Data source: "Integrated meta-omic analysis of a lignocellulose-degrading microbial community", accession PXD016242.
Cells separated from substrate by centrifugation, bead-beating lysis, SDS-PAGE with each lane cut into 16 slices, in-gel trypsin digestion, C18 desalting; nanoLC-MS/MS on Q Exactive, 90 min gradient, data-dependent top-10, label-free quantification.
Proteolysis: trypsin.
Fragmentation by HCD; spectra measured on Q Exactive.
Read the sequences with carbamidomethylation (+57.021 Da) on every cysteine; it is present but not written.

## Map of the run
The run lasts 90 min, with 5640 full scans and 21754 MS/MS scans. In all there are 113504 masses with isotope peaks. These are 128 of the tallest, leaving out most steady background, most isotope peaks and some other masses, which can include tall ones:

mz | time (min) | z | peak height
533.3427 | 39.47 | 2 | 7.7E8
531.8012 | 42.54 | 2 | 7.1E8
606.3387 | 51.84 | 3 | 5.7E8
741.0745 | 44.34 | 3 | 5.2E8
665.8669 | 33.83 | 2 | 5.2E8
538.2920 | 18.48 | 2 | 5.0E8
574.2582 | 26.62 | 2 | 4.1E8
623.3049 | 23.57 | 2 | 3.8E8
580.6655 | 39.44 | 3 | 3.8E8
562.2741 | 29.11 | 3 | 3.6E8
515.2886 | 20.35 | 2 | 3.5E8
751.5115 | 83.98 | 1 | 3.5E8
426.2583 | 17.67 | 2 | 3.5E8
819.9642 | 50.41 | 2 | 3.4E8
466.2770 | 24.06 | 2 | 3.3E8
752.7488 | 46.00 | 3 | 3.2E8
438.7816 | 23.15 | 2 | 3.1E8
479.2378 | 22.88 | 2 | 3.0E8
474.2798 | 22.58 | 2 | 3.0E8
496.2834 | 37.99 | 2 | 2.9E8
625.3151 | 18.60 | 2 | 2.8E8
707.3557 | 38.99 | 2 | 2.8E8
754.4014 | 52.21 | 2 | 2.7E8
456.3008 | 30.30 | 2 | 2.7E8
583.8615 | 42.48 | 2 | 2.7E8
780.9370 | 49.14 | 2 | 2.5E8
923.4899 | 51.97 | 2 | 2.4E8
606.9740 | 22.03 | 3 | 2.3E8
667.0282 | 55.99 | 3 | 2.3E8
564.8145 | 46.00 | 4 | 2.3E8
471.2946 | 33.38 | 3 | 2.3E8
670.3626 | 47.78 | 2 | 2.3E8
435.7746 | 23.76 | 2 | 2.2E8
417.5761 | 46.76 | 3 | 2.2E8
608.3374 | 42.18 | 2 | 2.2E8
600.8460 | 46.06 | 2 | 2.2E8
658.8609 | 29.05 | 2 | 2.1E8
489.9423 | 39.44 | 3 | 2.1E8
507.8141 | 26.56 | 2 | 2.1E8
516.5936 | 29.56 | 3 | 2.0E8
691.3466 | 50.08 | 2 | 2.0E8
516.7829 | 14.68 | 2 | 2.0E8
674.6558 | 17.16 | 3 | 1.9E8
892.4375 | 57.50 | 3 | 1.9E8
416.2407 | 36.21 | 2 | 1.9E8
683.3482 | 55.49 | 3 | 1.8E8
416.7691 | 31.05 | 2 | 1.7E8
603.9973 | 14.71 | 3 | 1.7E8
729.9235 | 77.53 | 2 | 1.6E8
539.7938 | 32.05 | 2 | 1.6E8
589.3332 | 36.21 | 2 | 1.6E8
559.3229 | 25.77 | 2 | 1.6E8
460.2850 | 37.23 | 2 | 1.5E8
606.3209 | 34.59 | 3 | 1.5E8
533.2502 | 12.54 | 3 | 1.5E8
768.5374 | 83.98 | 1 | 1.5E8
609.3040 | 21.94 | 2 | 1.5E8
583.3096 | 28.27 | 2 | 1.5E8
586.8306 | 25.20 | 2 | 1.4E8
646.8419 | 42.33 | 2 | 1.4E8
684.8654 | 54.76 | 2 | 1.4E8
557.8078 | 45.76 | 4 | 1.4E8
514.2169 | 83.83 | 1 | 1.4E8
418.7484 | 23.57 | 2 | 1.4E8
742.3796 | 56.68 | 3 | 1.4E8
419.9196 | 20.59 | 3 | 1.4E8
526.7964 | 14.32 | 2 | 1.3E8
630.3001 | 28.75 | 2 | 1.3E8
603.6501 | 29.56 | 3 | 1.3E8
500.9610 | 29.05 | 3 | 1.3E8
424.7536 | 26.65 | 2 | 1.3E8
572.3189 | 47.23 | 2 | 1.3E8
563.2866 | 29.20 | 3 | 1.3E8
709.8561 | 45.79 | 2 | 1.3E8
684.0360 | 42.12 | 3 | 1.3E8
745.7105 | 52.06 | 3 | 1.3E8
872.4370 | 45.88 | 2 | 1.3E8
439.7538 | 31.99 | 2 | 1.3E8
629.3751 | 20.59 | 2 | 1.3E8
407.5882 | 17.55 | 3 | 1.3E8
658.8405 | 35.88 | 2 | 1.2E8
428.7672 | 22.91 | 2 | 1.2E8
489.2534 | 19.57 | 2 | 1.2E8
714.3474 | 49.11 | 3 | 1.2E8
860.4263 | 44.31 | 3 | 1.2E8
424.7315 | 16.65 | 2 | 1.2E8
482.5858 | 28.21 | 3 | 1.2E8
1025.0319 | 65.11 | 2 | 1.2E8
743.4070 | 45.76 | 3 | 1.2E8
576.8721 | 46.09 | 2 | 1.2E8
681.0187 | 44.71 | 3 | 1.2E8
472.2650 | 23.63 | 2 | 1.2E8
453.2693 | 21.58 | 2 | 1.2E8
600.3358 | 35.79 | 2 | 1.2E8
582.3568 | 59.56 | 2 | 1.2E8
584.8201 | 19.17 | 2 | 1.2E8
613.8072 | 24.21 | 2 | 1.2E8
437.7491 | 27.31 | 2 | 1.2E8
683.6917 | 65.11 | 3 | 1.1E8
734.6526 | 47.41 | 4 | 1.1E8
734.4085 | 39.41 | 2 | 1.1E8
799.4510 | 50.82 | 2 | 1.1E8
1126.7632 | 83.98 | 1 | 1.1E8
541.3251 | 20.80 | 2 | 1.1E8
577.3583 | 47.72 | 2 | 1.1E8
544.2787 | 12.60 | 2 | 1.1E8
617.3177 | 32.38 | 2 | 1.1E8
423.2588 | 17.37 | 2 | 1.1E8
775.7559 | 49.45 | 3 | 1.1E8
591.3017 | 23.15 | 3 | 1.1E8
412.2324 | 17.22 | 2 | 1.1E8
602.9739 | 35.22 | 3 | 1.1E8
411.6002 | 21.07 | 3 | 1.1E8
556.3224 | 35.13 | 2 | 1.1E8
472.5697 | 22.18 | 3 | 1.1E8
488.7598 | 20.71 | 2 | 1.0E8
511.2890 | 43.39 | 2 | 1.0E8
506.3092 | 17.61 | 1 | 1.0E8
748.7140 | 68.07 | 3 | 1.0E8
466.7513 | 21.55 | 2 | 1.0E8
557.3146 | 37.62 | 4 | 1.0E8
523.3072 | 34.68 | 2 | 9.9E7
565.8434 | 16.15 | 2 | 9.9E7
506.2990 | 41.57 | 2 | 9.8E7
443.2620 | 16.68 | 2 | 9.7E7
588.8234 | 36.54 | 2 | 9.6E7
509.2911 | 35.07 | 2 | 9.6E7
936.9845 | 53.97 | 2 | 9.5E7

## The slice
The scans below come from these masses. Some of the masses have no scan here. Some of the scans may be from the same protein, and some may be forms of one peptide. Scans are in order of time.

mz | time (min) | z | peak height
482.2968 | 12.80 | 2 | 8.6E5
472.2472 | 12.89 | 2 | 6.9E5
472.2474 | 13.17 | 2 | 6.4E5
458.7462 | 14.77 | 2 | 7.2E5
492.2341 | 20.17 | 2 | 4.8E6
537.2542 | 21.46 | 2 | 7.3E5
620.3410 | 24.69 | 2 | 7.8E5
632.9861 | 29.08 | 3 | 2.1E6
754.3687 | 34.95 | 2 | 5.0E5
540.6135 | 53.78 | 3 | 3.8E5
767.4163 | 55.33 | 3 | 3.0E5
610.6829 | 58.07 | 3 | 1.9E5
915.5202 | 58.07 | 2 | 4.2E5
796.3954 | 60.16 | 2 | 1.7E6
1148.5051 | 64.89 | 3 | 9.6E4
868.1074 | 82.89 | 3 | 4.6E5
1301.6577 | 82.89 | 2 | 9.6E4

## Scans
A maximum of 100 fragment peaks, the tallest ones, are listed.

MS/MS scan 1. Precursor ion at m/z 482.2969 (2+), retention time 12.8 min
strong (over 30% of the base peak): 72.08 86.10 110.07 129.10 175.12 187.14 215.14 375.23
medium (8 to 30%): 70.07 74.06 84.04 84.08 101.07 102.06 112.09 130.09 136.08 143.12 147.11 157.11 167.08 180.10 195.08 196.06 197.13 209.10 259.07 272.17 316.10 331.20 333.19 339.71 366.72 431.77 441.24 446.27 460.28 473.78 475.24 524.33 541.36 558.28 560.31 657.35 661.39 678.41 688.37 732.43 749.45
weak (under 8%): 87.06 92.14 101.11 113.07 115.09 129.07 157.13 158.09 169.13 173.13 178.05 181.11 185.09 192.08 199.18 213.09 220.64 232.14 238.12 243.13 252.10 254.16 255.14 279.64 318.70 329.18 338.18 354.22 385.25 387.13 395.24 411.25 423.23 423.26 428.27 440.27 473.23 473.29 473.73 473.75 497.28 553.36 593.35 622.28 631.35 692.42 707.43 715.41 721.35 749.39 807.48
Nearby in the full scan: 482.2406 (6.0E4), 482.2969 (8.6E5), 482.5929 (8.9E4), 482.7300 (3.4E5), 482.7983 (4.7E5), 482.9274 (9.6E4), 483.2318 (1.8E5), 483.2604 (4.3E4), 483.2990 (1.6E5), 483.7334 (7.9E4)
Interpretation: TIAHLRPR
Certainty: very high, 99%
Next best: none
From: Asparagine--tRNA ligase (asnS, A3DBI2, Acetivibrio thermocellus)
Fragment ions:
y1	175.12
y2	272.17
y3	428.27
y4	541.36
y5	678.41
y5^2+	339.71
y6	749.45
y6^2+	375.23
y7^2+	431.77
b2	215.14
b4	423.23
b6	692.42
b7^2+	395.24
y1-H2O	157.11
y1-NH3	158.09
y2-H2O	254.16
y2-NH3	255.14
y3-NH3	411.25
y4-NH3	524.33
y5-NH3	661.39
y5-NH3^2+	331.20
y6-NH3	732.43
y6-NH3^2+	366.72
y7-NH3^2+	423.26
b2-H2O	197.13
a1	74.06
a2	187.14
precursor-H2O^2+	473.29
precursor-NH3^2+	473.78
int(AH-CO)	181.11
int(AH)	209.10
imm P	70.07
imm L/I	86.10
imm H	110.07
imm R-NH3	112.09

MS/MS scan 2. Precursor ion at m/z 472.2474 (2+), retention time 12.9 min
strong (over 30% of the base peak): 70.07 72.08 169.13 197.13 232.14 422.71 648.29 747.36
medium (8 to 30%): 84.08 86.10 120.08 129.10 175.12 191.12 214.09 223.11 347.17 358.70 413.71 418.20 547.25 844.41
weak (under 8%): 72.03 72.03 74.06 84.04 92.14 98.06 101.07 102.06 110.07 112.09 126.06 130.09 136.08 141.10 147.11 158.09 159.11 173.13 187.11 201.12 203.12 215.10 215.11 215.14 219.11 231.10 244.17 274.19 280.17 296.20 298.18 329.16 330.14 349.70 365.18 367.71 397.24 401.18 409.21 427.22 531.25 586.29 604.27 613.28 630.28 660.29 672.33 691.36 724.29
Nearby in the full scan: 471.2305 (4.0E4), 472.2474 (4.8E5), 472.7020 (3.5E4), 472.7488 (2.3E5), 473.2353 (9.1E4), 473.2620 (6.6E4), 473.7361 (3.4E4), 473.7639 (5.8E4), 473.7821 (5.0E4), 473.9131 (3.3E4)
Interpretation: VPVTEAN(deam)GR
Certainty: very high, 99%
Next best: none
From: Peptide chain release factor 1 (prfA, A3DIL4, Acetivibrio thermocellus)
Fragment ions:
y1	175.12
y2	232.14
y3	347.17
y4	418.20
y5	547.25
y6	648.29
y7	747.36
y8	844.41
y8^2+	422.71
b2	197.13
b3	296.20
b4	397.24
y1-NH3	158.09
y2-NH3	215.11
y3-H2O	329.16
y3-NH3	330.14
y4-NH3	401.18
y6-H2O	630.28
y7-H2O^2+	365.18
y8-H2O^2+	413.71
a2	169.13
int(VT-CO)	173.13
int(VT)	201.12
int(TE)	231.10
int(PVT-H2O)	280.17
int(PVT)	298.18
int(PVTE)	427.22
int(PVTEAN(deam))	613.28
imm P	70.07
imm V	72.08
imm T	74.06
imm E-H2O	84.04
imm E	102.06
imm R-NH3	112.09

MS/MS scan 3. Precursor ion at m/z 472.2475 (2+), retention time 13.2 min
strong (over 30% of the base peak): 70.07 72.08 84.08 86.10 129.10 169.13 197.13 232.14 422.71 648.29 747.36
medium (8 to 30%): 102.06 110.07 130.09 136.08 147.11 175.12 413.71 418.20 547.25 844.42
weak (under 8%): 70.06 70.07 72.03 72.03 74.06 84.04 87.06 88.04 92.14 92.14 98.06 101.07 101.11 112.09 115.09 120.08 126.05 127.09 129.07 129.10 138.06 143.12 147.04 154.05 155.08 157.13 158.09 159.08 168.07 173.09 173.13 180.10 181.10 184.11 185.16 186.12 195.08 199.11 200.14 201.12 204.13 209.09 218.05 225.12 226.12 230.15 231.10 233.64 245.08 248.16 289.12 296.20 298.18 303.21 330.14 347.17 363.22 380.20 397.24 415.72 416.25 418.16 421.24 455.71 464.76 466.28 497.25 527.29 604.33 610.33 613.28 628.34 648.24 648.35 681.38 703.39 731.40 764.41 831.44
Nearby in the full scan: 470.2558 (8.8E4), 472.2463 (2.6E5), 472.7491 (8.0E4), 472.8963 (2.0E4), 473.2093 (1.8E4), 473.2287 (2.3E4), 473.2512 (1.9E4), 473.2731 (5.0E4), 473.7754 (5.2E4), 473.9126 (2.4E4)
The same precursor as scan 2 and at about the same time. Shared peaks include scan 2's y2, y3, y4, y5, y6, y7, y8 and y8^2+.
Interpretation: VPVTEAN(deam)GR
Certainty: very high, 99%
Next best: none
From: Peptide chain release factor 1 (prfA, A3DIL4, Acetivibrio thermocellus)
Fragment ions:
y1	175.12
y2	232.14
y3	347.17
y4	418.20
y5	547.25
y6	648.29
y7	747.36
y8	844.42
y8^2+	422.71
b2	197.13
b3	296.20
b4	397.24
y1-NH3	158.09
y3-NH3	330.14
y8-H2O^2+	413.71
a2	169.13
int(VT-CO)	173.13
int(VT)	201.12
int(TE)	231.10
int(PVT)	298.18
int(PVTEAN(deam))	613.28
imm P	70.07
imm V	72.08
imm T	74.06
imm E-H2O	84.04
imm E	102.06
imm R-NH3	112.09

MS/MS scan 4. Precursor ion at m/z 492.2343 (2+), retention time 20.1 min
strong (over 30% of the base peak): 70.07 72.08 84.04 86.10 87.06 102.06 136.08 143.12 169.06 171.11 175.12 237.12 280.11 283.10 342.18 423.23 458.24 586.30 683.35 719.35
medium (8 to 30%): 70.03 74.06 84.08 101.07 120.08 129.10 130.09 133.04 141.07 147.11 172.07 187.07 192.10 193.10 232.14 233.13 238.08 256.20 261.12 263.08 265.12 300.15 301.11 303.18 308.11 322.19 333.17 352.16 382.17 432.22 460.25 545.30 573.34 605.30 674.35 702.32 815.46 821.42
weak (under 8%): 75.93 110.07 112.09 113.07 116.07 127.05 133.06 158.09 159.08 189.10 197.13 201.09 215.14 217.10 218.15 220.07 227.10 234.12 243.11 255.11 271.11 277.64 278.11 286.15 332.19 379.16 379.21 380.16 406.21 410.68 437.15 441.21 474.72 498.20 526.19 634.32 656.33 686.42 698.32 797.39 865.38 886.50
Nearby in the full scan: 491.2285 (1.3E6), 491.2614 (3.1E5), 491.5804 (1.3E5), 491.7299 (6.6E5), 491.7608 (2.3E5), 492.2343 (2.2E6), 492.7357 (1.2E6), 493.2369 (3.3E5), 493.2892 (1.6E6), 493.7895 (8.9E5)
Interpretation: TYNFPQ(deam)GR
Certainty: moderate, 75%
Next best: none
From: Peptide chain release factor 1 (prfA, A3DIL4, Acetivibrio thermocellus), if the peptide is right
Fragment ions:
y1	175.12
y2	232.14
y4	458.24
y5	605.30
y6	719.35
b2	265.12
b3	379.16
y1-NH3	158.09
y4-NH3	441.21
y6-NH3	702.32
y7-NH3	865.38
a1	74.06
a2	237.12
imm P	70.07
imm N	87.06
imm R-NH3	112.09
imm F	120.08
imm Y	136.08

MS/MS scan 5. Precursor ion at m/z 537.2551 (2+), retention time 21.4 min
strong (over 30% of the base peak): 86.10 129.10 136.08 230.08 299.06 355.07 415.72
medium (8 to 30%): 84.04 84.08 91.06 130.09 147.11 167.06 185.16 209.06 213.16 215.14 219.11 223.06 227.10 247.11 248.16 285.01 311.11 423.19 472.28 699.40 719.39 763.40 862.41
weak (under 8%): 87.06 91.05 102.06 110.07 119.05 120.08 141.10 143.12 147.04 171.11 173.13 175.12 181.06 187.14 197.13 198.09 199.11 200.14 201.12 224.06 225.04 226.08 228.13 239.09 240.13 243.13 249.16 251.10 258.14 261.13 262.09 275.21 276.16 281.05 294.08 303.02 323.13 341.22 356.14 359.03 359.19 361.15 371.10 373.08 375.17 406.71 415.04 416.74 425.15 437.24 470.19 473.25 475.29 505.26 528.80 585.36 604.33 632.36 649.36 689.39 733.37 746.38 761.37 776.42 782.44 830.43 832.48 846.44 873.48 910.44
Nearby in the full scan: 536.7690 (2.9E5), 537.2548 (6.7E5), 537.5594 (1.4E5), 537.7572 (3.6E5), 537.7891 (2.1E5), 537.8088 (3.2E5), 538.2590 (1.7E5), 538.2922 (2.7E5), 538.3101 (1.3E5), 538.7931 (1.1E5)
Interpretation: YM(ox)NILM(ox)EK
Certainty: very high, 99%
Next best: none
From: Mutator family transposase (Cst_c03830, L7VP39, Thermoclostridium stercorarium)
Fragment ions:
y1	147.11
y2	276.16
y3	423.19
y5	649.36
y6	763.40
y7	910.44
b2	311.11
b3	425.15
y1-H2O	129.10
y1-NH3	130.09
y2-H2O	258.14
y3-CH4SO	359.19
y4-CH4SO	472.28
y5-CH4SO	585.36
y6-CH4SO	699.40
y6-NH3	746.38
y7-CH4SO	846.44
b2-CH4SO	247.11
b3-CH4SO	361.15
precursor-CH4SO^2+	505.26
int(NIL)	341.22
int(M(ox)NI)	375.17
imm E-H2O	84.04
imm K-NH3	84.08
imm L/I	86.10
imm N	87.06
imm E	102.06
imm Y	136.08

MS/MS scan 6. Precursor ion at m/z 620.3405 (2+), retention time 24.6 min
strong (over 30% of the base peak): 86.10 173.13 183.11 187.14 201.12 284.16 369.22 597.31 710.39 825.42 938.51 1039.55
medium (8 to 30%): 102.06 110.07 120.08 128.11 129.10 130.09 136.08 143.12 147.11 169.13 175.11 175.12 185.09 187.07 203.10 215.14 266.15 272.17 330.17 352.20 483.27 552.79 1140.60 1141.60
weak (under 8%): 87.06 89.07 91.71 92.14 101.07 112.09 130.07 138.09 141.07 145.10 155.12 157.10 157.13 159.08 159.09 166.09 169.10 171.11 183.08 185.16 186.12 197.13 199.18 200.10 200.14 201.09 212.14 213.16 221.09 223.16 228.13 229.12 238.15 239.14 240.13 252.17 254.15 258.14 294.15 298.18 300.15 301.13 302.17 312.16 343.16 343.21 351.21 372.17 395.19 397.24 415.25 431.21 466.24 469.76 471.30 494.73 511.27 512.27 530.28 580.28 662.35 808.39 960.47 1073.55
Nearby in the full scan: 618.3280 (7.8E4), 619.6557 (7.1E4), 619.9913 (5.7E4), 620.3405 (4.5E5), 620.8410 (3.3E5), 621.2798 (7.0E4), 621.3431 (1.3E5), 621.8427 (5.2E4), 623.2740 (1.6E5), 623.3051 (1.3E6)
Interpretation: VTTLDINNPPR
Certainty: very high, 99%
Next best: none
From: Asparagine--tRNA ligase (asnS, A3DBI2, Acetivibrio thermocellus)
Fragment ions:
y1	175.12
y2	272.17
y3	369.22
y4	483.27
y5	597.31
y6	710.39
y7	825.42
y8	938.51
y8^2+	469.76
y9	1039.55
y10	1140.60
b2	201.12
b3	302.17
b4	415.25
b5	530.28
y3-H2O	351.21
y3-NH3	352.20
y4-NH3	466.24
y5-NH3	580.28
y7-NH3	808.39
y9-H2O^2+	511.27
b2-H2O	183.11
b3-H2O	284.16
b4-H2O	397.24
b5-H2O	512.27
a2	173.13
int(TT-CO)	175.11
int(TT-H2O)	185.09
int(TL-CO)	187.14
int(TL-H2O)	197.13
int(IN-CO)	200.14
int(TT)	203.10
int(TL)	215.14
int(IN)	228.13
int(LD)	229.12
int(TLD-H2O)	312.16
int(TLD)	330.17
int(DIN)	343.16
int(TTLD)	431.21
imm L/I	86.10
imm N	87.06
imm R-NH3	112.09
y10 isotope	1141.60

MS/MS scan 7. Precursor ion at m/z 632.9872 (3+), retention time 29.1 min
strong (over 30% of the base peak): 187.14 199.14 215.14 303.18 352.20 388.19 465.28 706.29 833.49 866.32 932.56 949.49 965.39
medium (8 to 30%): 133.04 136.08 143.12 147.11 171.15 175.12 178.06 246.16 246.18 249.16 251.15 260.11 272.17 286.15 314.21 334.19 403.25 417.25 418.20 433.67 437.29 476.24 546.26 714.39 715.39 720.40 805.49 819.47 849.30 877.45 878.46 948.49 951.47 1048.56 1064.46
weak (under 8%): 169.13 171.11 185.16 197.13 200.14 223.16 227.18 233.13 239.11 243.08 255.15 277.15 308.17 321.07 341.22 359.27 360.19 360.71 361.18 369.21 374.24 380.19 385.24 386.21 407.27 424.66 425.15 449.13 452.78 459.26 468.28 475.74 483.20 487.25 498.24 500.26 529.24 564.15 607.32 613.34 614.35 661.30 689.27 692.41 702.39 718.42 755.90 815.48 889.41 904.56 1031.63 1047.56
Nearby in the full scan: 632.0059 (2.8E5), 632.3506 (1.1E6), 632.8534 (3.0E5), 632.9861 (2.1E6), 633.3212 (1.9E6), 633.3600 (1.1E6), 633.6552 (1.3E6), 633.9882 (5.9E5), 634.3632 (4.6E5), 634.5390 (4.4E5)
Interpretation: ITHLPTGLVVCCQDQR
Certainty: very high, 99%
Next best: none
From: Peptide chain release factor 1 (prfA, A3DIL4, Acetivibrio thermocellus)
Fragment ions:
y1	175.12
y2	303.18
y3	418.20
y4	546.26
y5	706.29
y6	866.32
y6^2+	433.67
y7	965.39
y7^2+	483.20
y8	1064.46
b2	215.14
b3	352.20
b4	465.28
b7	720.40
b7^2+	360.71
b8	833.49
b8^2+	417.25
b9	932.56
b10	1031.63
y2-NH3	286.15
y4-NH3	529.24
y5-NH3	689.27
y6-NH3	849.30
y6-H2O^2+	424.66
y6-NH3^2+	425.15
b2-H2O	197.13
b3-H2O	334.19
b7-H2O	702.39
b8-H2O	815.48
a2	187.14
a4	437.29
a7	692.41
a8	805.49
a9	904.56
int(GL-CO)	143.12
int(GL)	171.11
int(VV-CO)	171.15
int(VV)	199.14
int(HL-CO)	223.16
int(TH)	239.11
int(HL)	251.15
int(VC)	260.11
int(CC)	321.07
int(LPTG)	369.21
int(CCQ)	449.13
int(PTGLV)	468.28
int(CCQD)	564.15
imm C(cam)	133.04

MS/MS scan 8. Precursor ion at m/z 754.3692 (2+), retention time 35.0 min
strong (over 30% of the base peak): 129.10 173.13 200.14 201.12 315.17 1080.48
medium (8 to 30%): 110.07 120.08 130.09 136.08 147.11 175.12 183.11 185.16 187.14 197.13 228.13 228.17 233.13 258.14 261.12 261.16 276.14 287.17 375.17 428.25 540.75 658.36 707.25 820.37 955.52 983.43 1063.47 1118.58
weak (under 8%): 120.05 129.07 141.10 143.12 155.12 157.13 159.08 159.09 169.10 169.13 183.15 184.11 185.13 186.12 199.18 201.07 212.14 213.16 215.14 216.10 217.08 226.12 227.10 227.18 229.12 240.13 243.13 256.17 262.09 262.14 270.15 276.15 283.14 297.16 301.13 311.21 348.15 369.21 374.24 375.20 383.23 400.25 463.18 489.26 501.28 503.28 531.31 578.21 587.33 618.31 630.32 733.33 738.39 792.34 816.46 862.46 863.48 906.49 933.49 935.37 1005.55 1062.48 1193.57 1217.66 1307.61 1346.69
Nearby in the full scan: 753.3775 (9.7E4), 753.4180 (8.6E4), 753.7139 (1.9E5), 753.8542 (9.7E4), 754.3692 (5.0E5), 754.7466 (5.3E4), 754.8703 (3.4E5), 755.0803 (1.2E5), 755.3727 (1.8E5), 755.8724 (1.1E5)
Interpretation: SLNLPYSDDELNK
Certainty: very high, 99%
Next best: none
From: Mutator family transposase (Cst_c03830, L7VP39, Thermoclostridium stercorarium)
Fragment ions:
y1	147.11
y2	261.16
y3	374.24
y4	503.28
y5	618.31
y6	733.33
y7	820.37
y8	983.43
y9	1080.48
y9^2+	540.75
y10	1193.57
y11	1307.61
b2	201.12
b3	315.17
b4	428.25
y1-H2O	129.10
y1-NH3	130.09
y9-H2O	1062.48
y9-NH3	1063.47
b2-H2O	183.11
b3-H2O	297.16
a2	173.13
a3	287.17
a4	400.25
int(LN-CO)	200.14
int(EL-CO)	215.14
int(LN)	228.13
int(PY-CO)	233.13
int(EL)	243.13
int(PY)	261.12
int(PYS)	348.15
int(PYSD)	463.18
int(PYSDD)	578.21
int(PYSDDE)	707.25
imm Y	136.08

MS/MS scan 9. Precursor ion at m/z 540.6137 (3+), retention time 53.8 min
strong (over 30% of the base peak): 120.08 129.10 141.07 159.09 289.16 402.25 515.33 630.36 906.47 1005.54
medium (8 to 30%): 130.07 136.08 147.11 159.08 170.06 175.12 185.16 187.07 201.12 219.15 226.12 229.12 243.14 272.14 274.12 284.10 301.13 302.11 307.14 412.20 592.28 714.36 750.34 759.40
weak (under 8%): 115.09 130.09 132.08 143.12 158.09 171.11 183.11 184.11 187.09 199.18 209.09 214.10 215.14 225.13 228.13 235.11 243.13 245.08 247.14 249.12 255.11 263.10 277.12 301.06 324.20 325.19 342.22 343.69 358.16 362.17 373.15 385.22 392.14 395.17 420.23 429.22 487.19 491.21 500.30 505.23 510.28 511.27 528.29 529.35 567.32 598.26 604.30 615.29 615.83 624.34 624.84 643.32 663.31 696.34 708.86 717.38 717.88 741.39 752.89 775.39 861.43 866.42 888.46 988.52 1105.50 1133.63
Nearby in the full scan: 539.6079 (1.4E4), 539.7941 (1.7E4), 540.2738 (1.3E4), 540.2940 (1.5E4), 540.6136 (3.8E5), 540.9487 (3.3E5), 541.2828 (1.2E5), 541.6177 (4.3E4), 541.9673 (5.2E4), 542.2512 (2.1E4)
Interpretation: ADWNKVFEDLINR
Certainty: very high, 99%
Next best: none
From: Mutator family transposase (Cst_c03830, L7VP39, Thermoclostridium stercorarium)
Fragment ions:
y1	175.12
y2	289.16
y3	402.25
y4	515.33
y5	630.36
y6	759.40
y7	906.47
y8	1005.54
y9	1133.63
y9^2+	567.32
y10^2+	624.34
y11^2+	717.38
b2	187.07
b3	373.15
b4	487.19
b5	615.29
b6	714.36
b7	861.43
b9	1105.50
y1-NH3	158.09
y2-NH3	272.14
y3-NH3	385.22
y6-H2O	741.39
y7-H2O	888.46
y10-NH3^2+	615.83
y11-NH3^2+	708.86
b5-NH3	598.26
b6-H2O	696.34
a2	159.08
int(DL-CO)	201.12
int(VF-CO)	219.15
int(IN)	228.13
int(DL)	229.12
int(NK)	243.14
int(ED)	245.08
int(VF)	247.14
int(FE-CO)	249.12
int(DW-CO)	274.12
int(FE)	277.12
int(WN)	301.13
int(DW)	302.11
int(NKV)	342.22
int(EDL)	358.16
int(FED)	392.14
int(WNK)	429.22
int(VFED)	491.21
int(FEDL)	505.23
int(WNKV)	528.29
imm F	120.08
imm W	159.09
y10^2+ isotope	624.84
y11^2+ isotope	717.88

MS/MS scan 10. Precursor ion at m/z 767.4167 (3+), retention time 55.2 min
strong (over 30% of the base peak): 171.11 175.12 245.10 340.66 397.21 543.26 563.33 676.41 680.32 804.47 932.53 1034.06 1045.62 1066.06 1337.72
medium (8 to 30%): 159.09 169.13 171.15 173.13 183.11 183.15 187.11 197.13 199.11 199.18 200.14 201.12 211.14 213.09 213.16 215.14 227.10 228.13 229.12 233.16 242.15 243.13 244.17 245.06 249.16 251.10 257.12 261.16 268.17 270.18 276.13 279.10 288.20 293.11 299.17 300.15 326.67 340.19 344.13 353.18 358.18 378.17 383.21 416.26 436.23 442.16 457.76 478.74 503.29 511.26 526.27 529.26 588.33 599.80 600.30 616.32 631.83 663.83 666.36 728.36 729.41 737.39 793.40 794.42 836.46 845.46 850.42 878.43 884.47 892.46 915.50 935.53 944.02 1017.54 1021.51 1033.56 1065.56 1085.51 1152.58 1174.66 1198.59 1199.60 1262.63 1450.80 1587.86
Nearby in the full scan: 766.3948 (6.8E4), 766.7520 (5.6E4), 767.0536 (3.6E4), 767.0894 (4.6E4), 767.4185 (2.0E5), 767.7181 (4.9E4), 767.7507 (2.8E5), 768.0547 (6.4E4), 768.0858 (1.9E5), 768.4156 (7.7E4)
Interpretation: AVPM(ox)INAHIYEIQQIFQLR
Certainty: very high, 99%
Next best: none
From: Mutator family transposase (Cst_c03830, L7VP39, Thermoclostridium stercorarium)
Fragment ions:
y1	175.12
y2	288.20
y3	416.26
y4	563.33
y5	676.41
y6	804.47
y7	932.53
y8	1045.62
y9	1174.66
y10	1337.72
y11	1450.80
y12	1587.86
y17^2+	1065.56
b2	171.11
b3	268.17
b8	850.42
y7-NH3	915.50
y17-CH4SO^2+	1033.56
int(INA)	299.17
int(PM(ox)I)	358.18
int(INAH)	436.23
int(HIYE)	543.26
int(PM(ox)INAH)	680.32
y17-CH4SO^2+ isotope	1034.06
y17^2+ isotope	1066.06

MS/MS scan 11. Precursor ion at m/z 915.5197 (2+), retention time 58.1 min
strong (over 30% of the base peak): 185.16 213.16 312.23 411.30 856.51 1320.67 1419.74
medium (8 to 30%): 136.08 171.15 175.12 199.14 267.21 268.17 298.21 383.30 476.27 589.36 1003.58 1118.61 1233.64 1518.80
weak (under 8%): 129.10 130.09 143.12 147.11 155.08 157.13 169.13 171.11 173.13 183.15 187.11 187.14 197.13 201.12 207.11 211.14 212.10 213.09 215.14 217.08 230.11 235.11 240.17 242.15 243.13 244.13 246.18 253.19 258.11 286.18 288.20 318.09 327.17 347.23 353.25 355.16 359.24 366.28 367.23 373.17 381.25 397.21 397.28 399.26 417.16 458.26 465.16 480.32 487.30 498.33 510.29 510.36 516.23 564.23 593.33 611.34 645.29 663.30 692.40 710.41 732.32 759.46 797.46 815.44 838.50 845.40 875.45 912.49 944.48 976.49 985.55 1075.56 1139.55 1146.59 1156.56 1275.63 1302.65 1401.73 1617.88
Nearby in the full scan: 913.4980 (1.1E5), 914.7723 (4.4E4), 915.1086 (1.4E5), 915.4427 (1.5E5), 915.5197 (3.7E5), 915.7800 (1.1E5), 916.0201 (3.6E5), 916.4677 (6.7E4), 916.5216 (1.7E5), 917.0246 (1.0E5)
Interpretation: VLVVVSDDFPGIIETVK
Certainty: very high, 99%
Next best: none
From: Mutator family transposase (Cst_c03830, L7VP39, Thermoclostridium stercorarium)
Fragment ions:
y1	147.11
y2	246.18
y3	347.23
y4	476.27
y5	589.36
y7	759.46
y8	856.51
y9	1003.58
y10	1118.61
y11	1233.64
y12	1320.67
y13	1419.74
y14	1518.80
y15	1617.88
b2	213.16
b3	312.23
b4	411.30
b5	510.36
y1-H2O	129.10
y1-NH3	130.09
y4-H2O	458.26
y8-H2O	838.50
y12-H2O	1302.65
y13-H2O	1401.73
a2	185.16
a4	383.30
int(GI-CO)	143.12
int(PG)	155.08
int(GI)	171.11
int(VV-CO)	171.15
int(TV-CO)	173.13
int(VS)	187.11
int(VV)	199.14
int(TV)	201.12
int(IE-CO)	215.14
int(IE)	243.13
int(PGI)	268.17
int(VVS)	286.18
int(VVV)	298.21
int(SDD)	318.09
int(PGII)	381.25
int(SDDF)	465.16
int(PGIIE)	510.29
int(PGIIET)	611.34

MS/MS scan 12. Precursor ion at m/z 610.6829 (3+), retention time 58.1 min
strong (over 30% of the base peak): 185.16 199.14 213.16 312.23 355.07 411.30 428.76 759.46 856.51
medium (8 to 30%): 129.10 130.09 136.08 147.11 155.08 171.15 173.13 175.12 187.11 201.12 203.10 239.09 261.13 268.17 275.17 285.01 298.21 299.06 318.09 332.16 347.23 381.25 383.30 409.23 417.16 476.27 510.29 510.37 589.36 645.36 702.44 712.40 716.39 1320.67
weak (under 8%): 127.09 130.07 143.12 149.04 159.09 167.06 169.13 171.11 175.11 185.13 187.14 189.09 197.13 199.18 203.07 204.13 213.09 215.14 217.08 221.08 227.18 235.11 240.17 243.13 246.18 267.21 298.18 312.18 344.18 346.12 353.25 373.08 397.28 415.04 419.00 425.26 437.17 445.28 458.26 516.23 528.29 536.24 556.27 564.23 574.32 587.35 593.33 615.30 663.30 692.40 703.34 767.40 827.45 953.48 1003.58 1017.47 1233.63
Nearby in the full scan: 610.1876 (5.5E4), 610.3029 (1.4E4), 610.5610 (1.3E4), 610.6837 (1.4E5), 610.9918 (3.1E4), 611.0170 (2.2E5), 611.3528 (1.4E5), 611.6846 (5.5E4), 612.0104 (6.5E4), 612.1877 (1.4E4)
The same neutral mass as scan 11, at another charge and at about the same time. Recurring here: that scan's y3, y4, y5, y7, y8, y9, y11 and y12.
Interpretation: VLVVVSDDFPGIIETVK
Certainty: very high, 99%
Next best: none
From: Mutator family transposase (Cst_c03830, L7VP39, Thermoclostridium stercorarium)
Fragment ions:
y1	147.11
y2	246.18
y3	347.23
y4	476.27
y5	589.36
y6	702.44
y7	759.46
y8	856.51
y8^2+	428.76
y9	1003.58
y11	1233.63
y12	1320.67
b2	213.16
b3	312.23
b4	411.30
b5	510.37
b8	827.45
y1-H2O	129.10
y1-NH3	130.09
y4-H2O	458.26
a2	185.16
a4	383.30
int(PGI)	268.17
int(VVV)	298.21
int(SDD)	318.09
int(IET)	344.18
int(PGII)	381.25
int(VSDD)	417.16
int(PGIIE)	510.29

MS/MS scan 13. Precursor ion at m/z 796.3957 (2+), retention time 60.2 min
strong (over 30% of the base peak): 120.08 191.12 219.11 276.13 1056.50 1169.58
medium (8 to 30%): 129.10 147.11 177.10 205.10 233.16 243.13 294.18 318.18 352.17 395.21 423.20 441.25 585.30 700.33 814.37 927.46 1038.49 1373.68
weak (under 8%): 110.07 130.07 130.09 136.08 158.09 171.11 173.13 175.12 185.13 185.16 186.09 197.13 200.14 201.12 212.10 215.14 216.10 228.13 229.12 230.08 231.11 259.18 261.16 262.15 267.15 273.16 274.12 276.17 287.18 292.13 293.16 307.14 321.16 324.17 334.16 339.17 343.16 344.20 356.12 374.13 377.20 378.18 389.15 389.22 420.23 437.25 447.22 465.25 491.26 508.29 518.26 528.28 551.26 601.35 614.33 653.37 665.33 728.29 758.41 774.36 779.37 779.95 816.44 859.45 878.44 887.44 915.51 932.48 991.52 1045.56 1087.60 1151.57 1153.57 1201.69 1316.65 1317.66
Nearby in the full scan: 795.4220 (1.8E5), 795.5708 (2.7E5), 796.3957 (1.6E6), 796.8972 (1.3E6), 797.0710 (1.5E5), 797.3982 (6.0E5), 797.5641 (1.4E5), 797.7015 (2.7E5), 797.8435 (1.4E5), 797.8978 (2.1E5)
Interpretation: AFGFIELNDGSFFK
Certainty: very high, 99%
Next best: none
From: Asparagine--tRNA ligase (asnS, A3DBI2, Acetivibrio thermocellus)
Fragment ions:
y1	147.11
y2	294.18
y3	441.25
y4	528.28
y5	585.30
y6	700.33
y7	814.37
y8	927.46
y9	1056.50
y10	1169.58
y11	1316.65
y12	1373.68
b2	219.11
b3	276.13
b4	423.20
b6	665.33
y1-H2O	129.10
y1-NH3	130.09
y2-H2O	276.17
y9-H2O	1038.49
y10-H2O	1151.57
a2	191.12
a4	395.21
int(FG-CO)	177.10
int(LN-CO)	200.14
int(FG)	205.10
int(IE-CO)	215.14
int(LN)	228.13
int(ND)	230.08
int(FI-CO)	233.16
int(IE)	243.13
int(FI)	261.16
int(GSF-H2O)	274.12
int(GSF)	292.13
int(GFI)	318.18
int(LND)	343.16
int(FGF)	352.17
int(NDGS)	374.13
int(GFIE)	447.22
int(FGFI)	465.25
imm F	120.08
y11 isotope	1317.66

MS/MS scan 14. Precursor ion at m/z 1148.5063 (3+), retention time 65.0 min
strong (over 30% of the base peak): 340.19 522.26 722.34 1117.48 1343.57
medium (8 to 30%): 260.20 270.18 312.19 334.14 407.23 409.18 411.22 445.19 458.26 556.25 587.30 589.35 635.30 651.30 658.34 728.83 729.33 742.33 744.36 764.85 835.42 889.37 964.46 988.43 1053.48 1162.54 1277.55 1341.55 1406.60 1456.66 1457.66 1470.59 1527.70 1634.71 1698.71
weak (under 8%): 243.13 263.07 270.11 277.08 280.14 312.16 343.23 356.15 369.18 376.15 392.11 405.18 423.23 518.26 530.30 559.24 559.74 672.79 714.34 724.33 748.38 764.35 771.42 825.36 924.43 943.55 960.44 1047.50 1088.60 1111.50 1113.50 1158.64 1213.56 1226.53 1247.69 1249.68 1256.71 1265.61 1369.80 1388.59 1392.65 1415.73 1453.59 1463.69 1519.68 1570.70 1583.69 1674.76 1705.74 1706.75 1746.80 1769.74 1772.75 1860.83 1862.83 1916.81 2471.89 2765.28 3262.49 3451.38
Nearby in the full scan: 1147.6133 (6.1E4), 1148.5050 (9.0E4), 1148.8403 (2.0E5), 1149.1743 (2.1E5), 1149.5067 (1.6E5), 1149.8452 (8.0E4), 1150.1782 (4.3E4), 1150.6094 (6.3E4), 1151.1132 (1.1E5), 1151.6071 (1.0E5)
Interpretation: HAAEFWM(ox)VEPEIAFADLEDDMELAEDM(diox)LK
Certainty: low, 60%
Next best: HAAEFWM(ox)VEPEIAFADLEDDM(diox)ELAEDMLK [very low, 30%]
The peaks do not settle the modification site.
From: Asparagine--tRNA ligase (asnS, A3DBI2, Acetivibrio thermocellus)
Fragment ions under the best match:
y2	260.20
y3	423.23
y9	1111.50
y10	1226.53
y11	1341.55
y12	1470.59
y13	1583.69
y14	1698.71
y15	1769.74
y16	1916.81
b3	280.14
b4	409.18
b5	556.25
b6	742.33
b7	889.37
b7^2+	445.19
b8	988.43
b9	1117.48
b9^2+	559.24
b11	1343.57
b12	1456.66
b12^2+	728.83
b13	1527.70
b13^2+	764.35
b14	1674.76
b16	1860.83
b7-CH4SO	825.36
b8-CH4SO	924.43
b9-CH4SO	1053.48
b12-CH4SO	1392.65
b13-CH4SO	1463.69
a6	714.34
a8	960.44
int(FAD)	334.14
int(PEI)	340.19
int(EPE)	356.15
int(M(ox)VE)	376.15
int(AFAD)	405.18
int(PEIA)	411.22
b9^2+ isotope	559.74
b12^2+ isotope	729.33
b13^2+ isotope	764.85
b12 isotope	1457.66

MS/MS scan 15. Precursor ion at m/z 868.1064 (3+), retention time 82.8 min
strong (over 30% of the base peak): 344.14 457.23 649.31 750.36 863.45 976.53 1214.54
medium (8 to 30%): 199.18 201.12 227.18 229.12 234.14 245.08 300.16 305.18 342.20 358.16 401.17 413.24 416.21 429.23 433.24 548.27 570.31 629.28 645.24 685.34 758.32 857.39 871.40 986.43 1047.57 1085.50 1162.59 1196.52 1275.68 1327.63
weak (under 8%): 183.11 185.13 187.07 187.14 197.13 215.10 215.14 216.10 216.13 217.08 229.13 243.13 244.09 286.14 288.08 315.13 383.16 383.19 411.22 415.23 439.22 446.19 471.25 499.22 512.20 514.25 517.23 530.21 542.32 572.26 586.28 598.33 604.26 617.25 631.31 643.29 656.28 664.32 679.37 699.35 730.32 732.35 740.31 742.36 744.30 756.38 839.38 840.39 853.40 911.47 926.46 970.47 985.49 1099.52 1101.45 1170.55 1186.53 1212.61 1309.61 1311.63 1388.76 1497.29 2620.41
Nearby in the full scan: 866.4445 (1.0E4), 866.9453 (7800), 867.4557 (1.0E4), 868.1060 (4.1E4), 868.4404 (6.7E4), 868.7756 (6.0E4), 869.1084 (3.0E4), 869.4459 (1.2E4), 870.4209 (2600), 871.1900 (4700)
Interpretation: IDDILDGDIDEIIDALITTDQASK
Certainty: very high, 99%
Next best: none
From: Peptide chain release factor 1 (prfA, A3DIL4, Acetivibrio thermocellus)
Fragment ions:
y2	234.14
y3	305.18
y4	433.24
y5	548.27
y6	649.31
y7	750.36
y8	863.45
y9	976.53
y10	1047.57
y11	1162.59
y12	1275.68
y13	1388.76
b2	229.12
b3	344.14
b4	457.23
b5	570.31
b6	685.34
b7	742.36
b8	857.39
b9	970.47
b10	1085.50
b11	1214.54
b12	1327.63
y2-H2O	216.13
y4-H2O	415.23
y4-NH3	416.21
y6-H2O	631.31
y7-H2O	732.35
b4-H2O	439.22
b8-H2O	839.38
b11-H2O	1196.52
b12-H2O	1309.61
a2	201.12
a4	429.23
a5	542.32
int(AL)	185.13
int(DA)	187.07
int(IT-CO)	187.14
int(IT-H2O)	197.13
int(IL-CO)	199.18
int(IT)	215.14
int(DQ-CO)	216.10
int(TD)	217.08
int(IL)	227.18
int(EI)	243.13
int(DQ)	244.09
int(DE)	245.08
int(LDG)	286.14
int(DGD)	288.08
int(IDA)	300.16
int(DQA)	315.13
int(DIL)	342.20
int(IDE)	358.16
int(LDGD)	401.17
int(IIDA)	413.24
int(TTDQ)	446.19
int(IDEI)	471.25

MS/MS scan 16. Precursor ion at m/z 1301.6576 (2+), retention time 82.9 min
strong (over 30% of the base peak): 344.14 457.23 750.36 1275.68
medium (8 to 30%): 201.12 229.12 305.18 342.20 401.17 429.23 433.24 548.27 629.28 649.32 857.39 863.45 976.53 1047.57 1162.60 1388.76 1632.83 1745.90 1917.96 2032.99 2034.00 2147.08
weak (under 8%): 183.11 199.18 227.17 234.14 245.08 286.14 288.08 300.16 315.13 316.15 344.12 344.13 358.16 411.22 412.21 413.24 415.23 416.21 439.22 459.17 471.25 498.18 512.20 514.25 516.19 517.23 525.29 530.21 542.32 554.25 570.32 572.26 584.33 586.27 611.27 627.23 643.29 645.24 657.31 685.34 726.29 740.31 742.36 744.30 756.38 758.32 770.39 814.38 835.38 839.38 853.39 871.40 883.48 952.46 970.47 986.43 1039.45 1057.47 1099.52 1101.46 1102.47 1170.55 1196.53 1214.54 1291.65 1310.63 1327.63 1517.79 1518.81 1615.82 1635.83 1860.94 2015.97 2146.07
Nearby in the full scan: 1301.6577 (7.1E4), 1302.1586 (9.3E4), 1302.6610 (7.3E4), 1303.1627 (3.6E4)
Same neutral mass as scan 15, in a different charge state and at about the same time. The peaks in common include scan 15's y6, y7, y8, y9, y10, y11, y12 and y13.
Interpretation: IDDILDGDIDEIIDALITTDQASK
Certainty: very high, 99%
Next best: none
From: Peptide chain release factor 1 (prfA, A3DIL4, Acetivibrio thermocellus)
Fragment ions:
y2	234.14
y3	305.18
y4	433.24
y5	548.27
y6	649.32
y7	750.36
y8	863.45
y9	976.53
y10	1047.57
y11	1162.60
y12	1275.68
y13	1388.76
y14	1517.79
y15	1632.83
y16	1745.90
y17	1860.94
y18	1917.96
y19	2032.99
y20	2146.07
b2	229.12
b3	344.14
b4	457.23
b5	570.32
b6	685.34
b7	742.36
b8	857.39
b9	970.47
b11	1214.54
b12	1327.63
y4-H2O	415.23
y4-NH3	416.21
y15-NH3	1615.82
y19-NH3	2015.97
b4-H2O	439.22
b8-H2O	839.38
b9-H2O	952.46
b11-H2O	1196.53
a2	201.12
a3	316.15
a4	429.23
a5	542.32
int(IL-CO)	199.18
int(IL)	227.17
int(DE)	245.08
int(LDG)	286.14
int(DGD)	288.08
int(IDA)	300.16
int(DQA)	315.13
int(DIL)	342.20
int(IDE)	358.16
int(LDGD)	401.17
int(IIDA)	413.24
int(IDEI)	471.25
y19 isotope	2034.00
y20 isotope	2147.08

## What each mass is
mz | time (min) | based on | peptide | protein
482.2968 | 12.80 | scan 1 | TIAHLRPR | asnS
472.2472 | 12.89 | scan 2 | VPVTEAN(deam)GR | prfA
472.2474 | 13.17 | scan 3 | VPVTEAN(deam)GR | prfA
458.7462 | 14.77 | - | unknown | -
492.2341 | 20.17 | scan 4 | TYNFPQ(deam)GR (uncertain) | prfA, if the peptide is right
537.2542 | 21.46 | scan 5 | YM(ox)NILM(ox)EK | Mutator family transposase (L7VP39)
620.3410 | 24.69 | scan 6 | VTTLDINNPPR | asnS
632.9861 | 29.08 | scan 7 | ITHLPTGLVVCCQDQR | prfA
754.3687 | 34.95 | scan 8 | SLNLPYSDDELNK | Mutator family transposase (L7VP39)
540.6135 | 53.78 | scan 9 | ADWNKVFEDLINR | Mutator family transposase (L7VP39)
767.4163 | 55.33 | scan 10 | AVPM(ox)INAHIYEIQQIFQLR | Mutator family transposase (L7VP39)
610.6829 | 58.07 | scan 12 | VLVVVSDDFPGIIETVK | Mutator family transposase (L7VP39)
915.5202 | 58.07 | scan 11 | VLVVVSDDFPGIIETVK | Mutator family transposase (L7VP39)
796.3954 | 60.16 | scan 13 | AFGFIELNDGSFFK | asnS
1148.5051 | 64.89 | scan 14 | HAAEFWM(ox)VEPEIAFADLEDDMELAEDM(diox)LK (site uncertain) | asnS
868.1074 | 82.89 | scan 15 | IDDILDGDIDEIIDALITTDQASK | prfA
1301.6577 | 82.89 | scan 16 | IDDILDGDIDEIIDALITTDQASK | prfA

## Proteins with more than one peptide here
- Scans 1, 6, 13 and 14: 4 peptides of Asparagine--tRNA ligase (asnS, A3DBI2, Acetivibrio thermocellus). These scans cover residues 35-48, 121-128, 177-187 and 241-269 of its 464 residues.
- Scans 2, 3, 7, 15 and 16: 3 peptides of Peptide chain release factor 1 (prfA, A3DIL4, Acetivibrio thermocellus). These scans cover residues 186-194, 244-259 and 327-350 of its 360 residues. Scan 4 may belong here too.
- Scans 5, 8, 9, 10, 11 and 12: 5 peptides of Mutator family transposase (Cst_c03830, L7VP39, Thermoclostridium stercorarium). These scans cover residues 127-139, 210-222, 227-243, 308-315 and 382-400 of its 408 residues.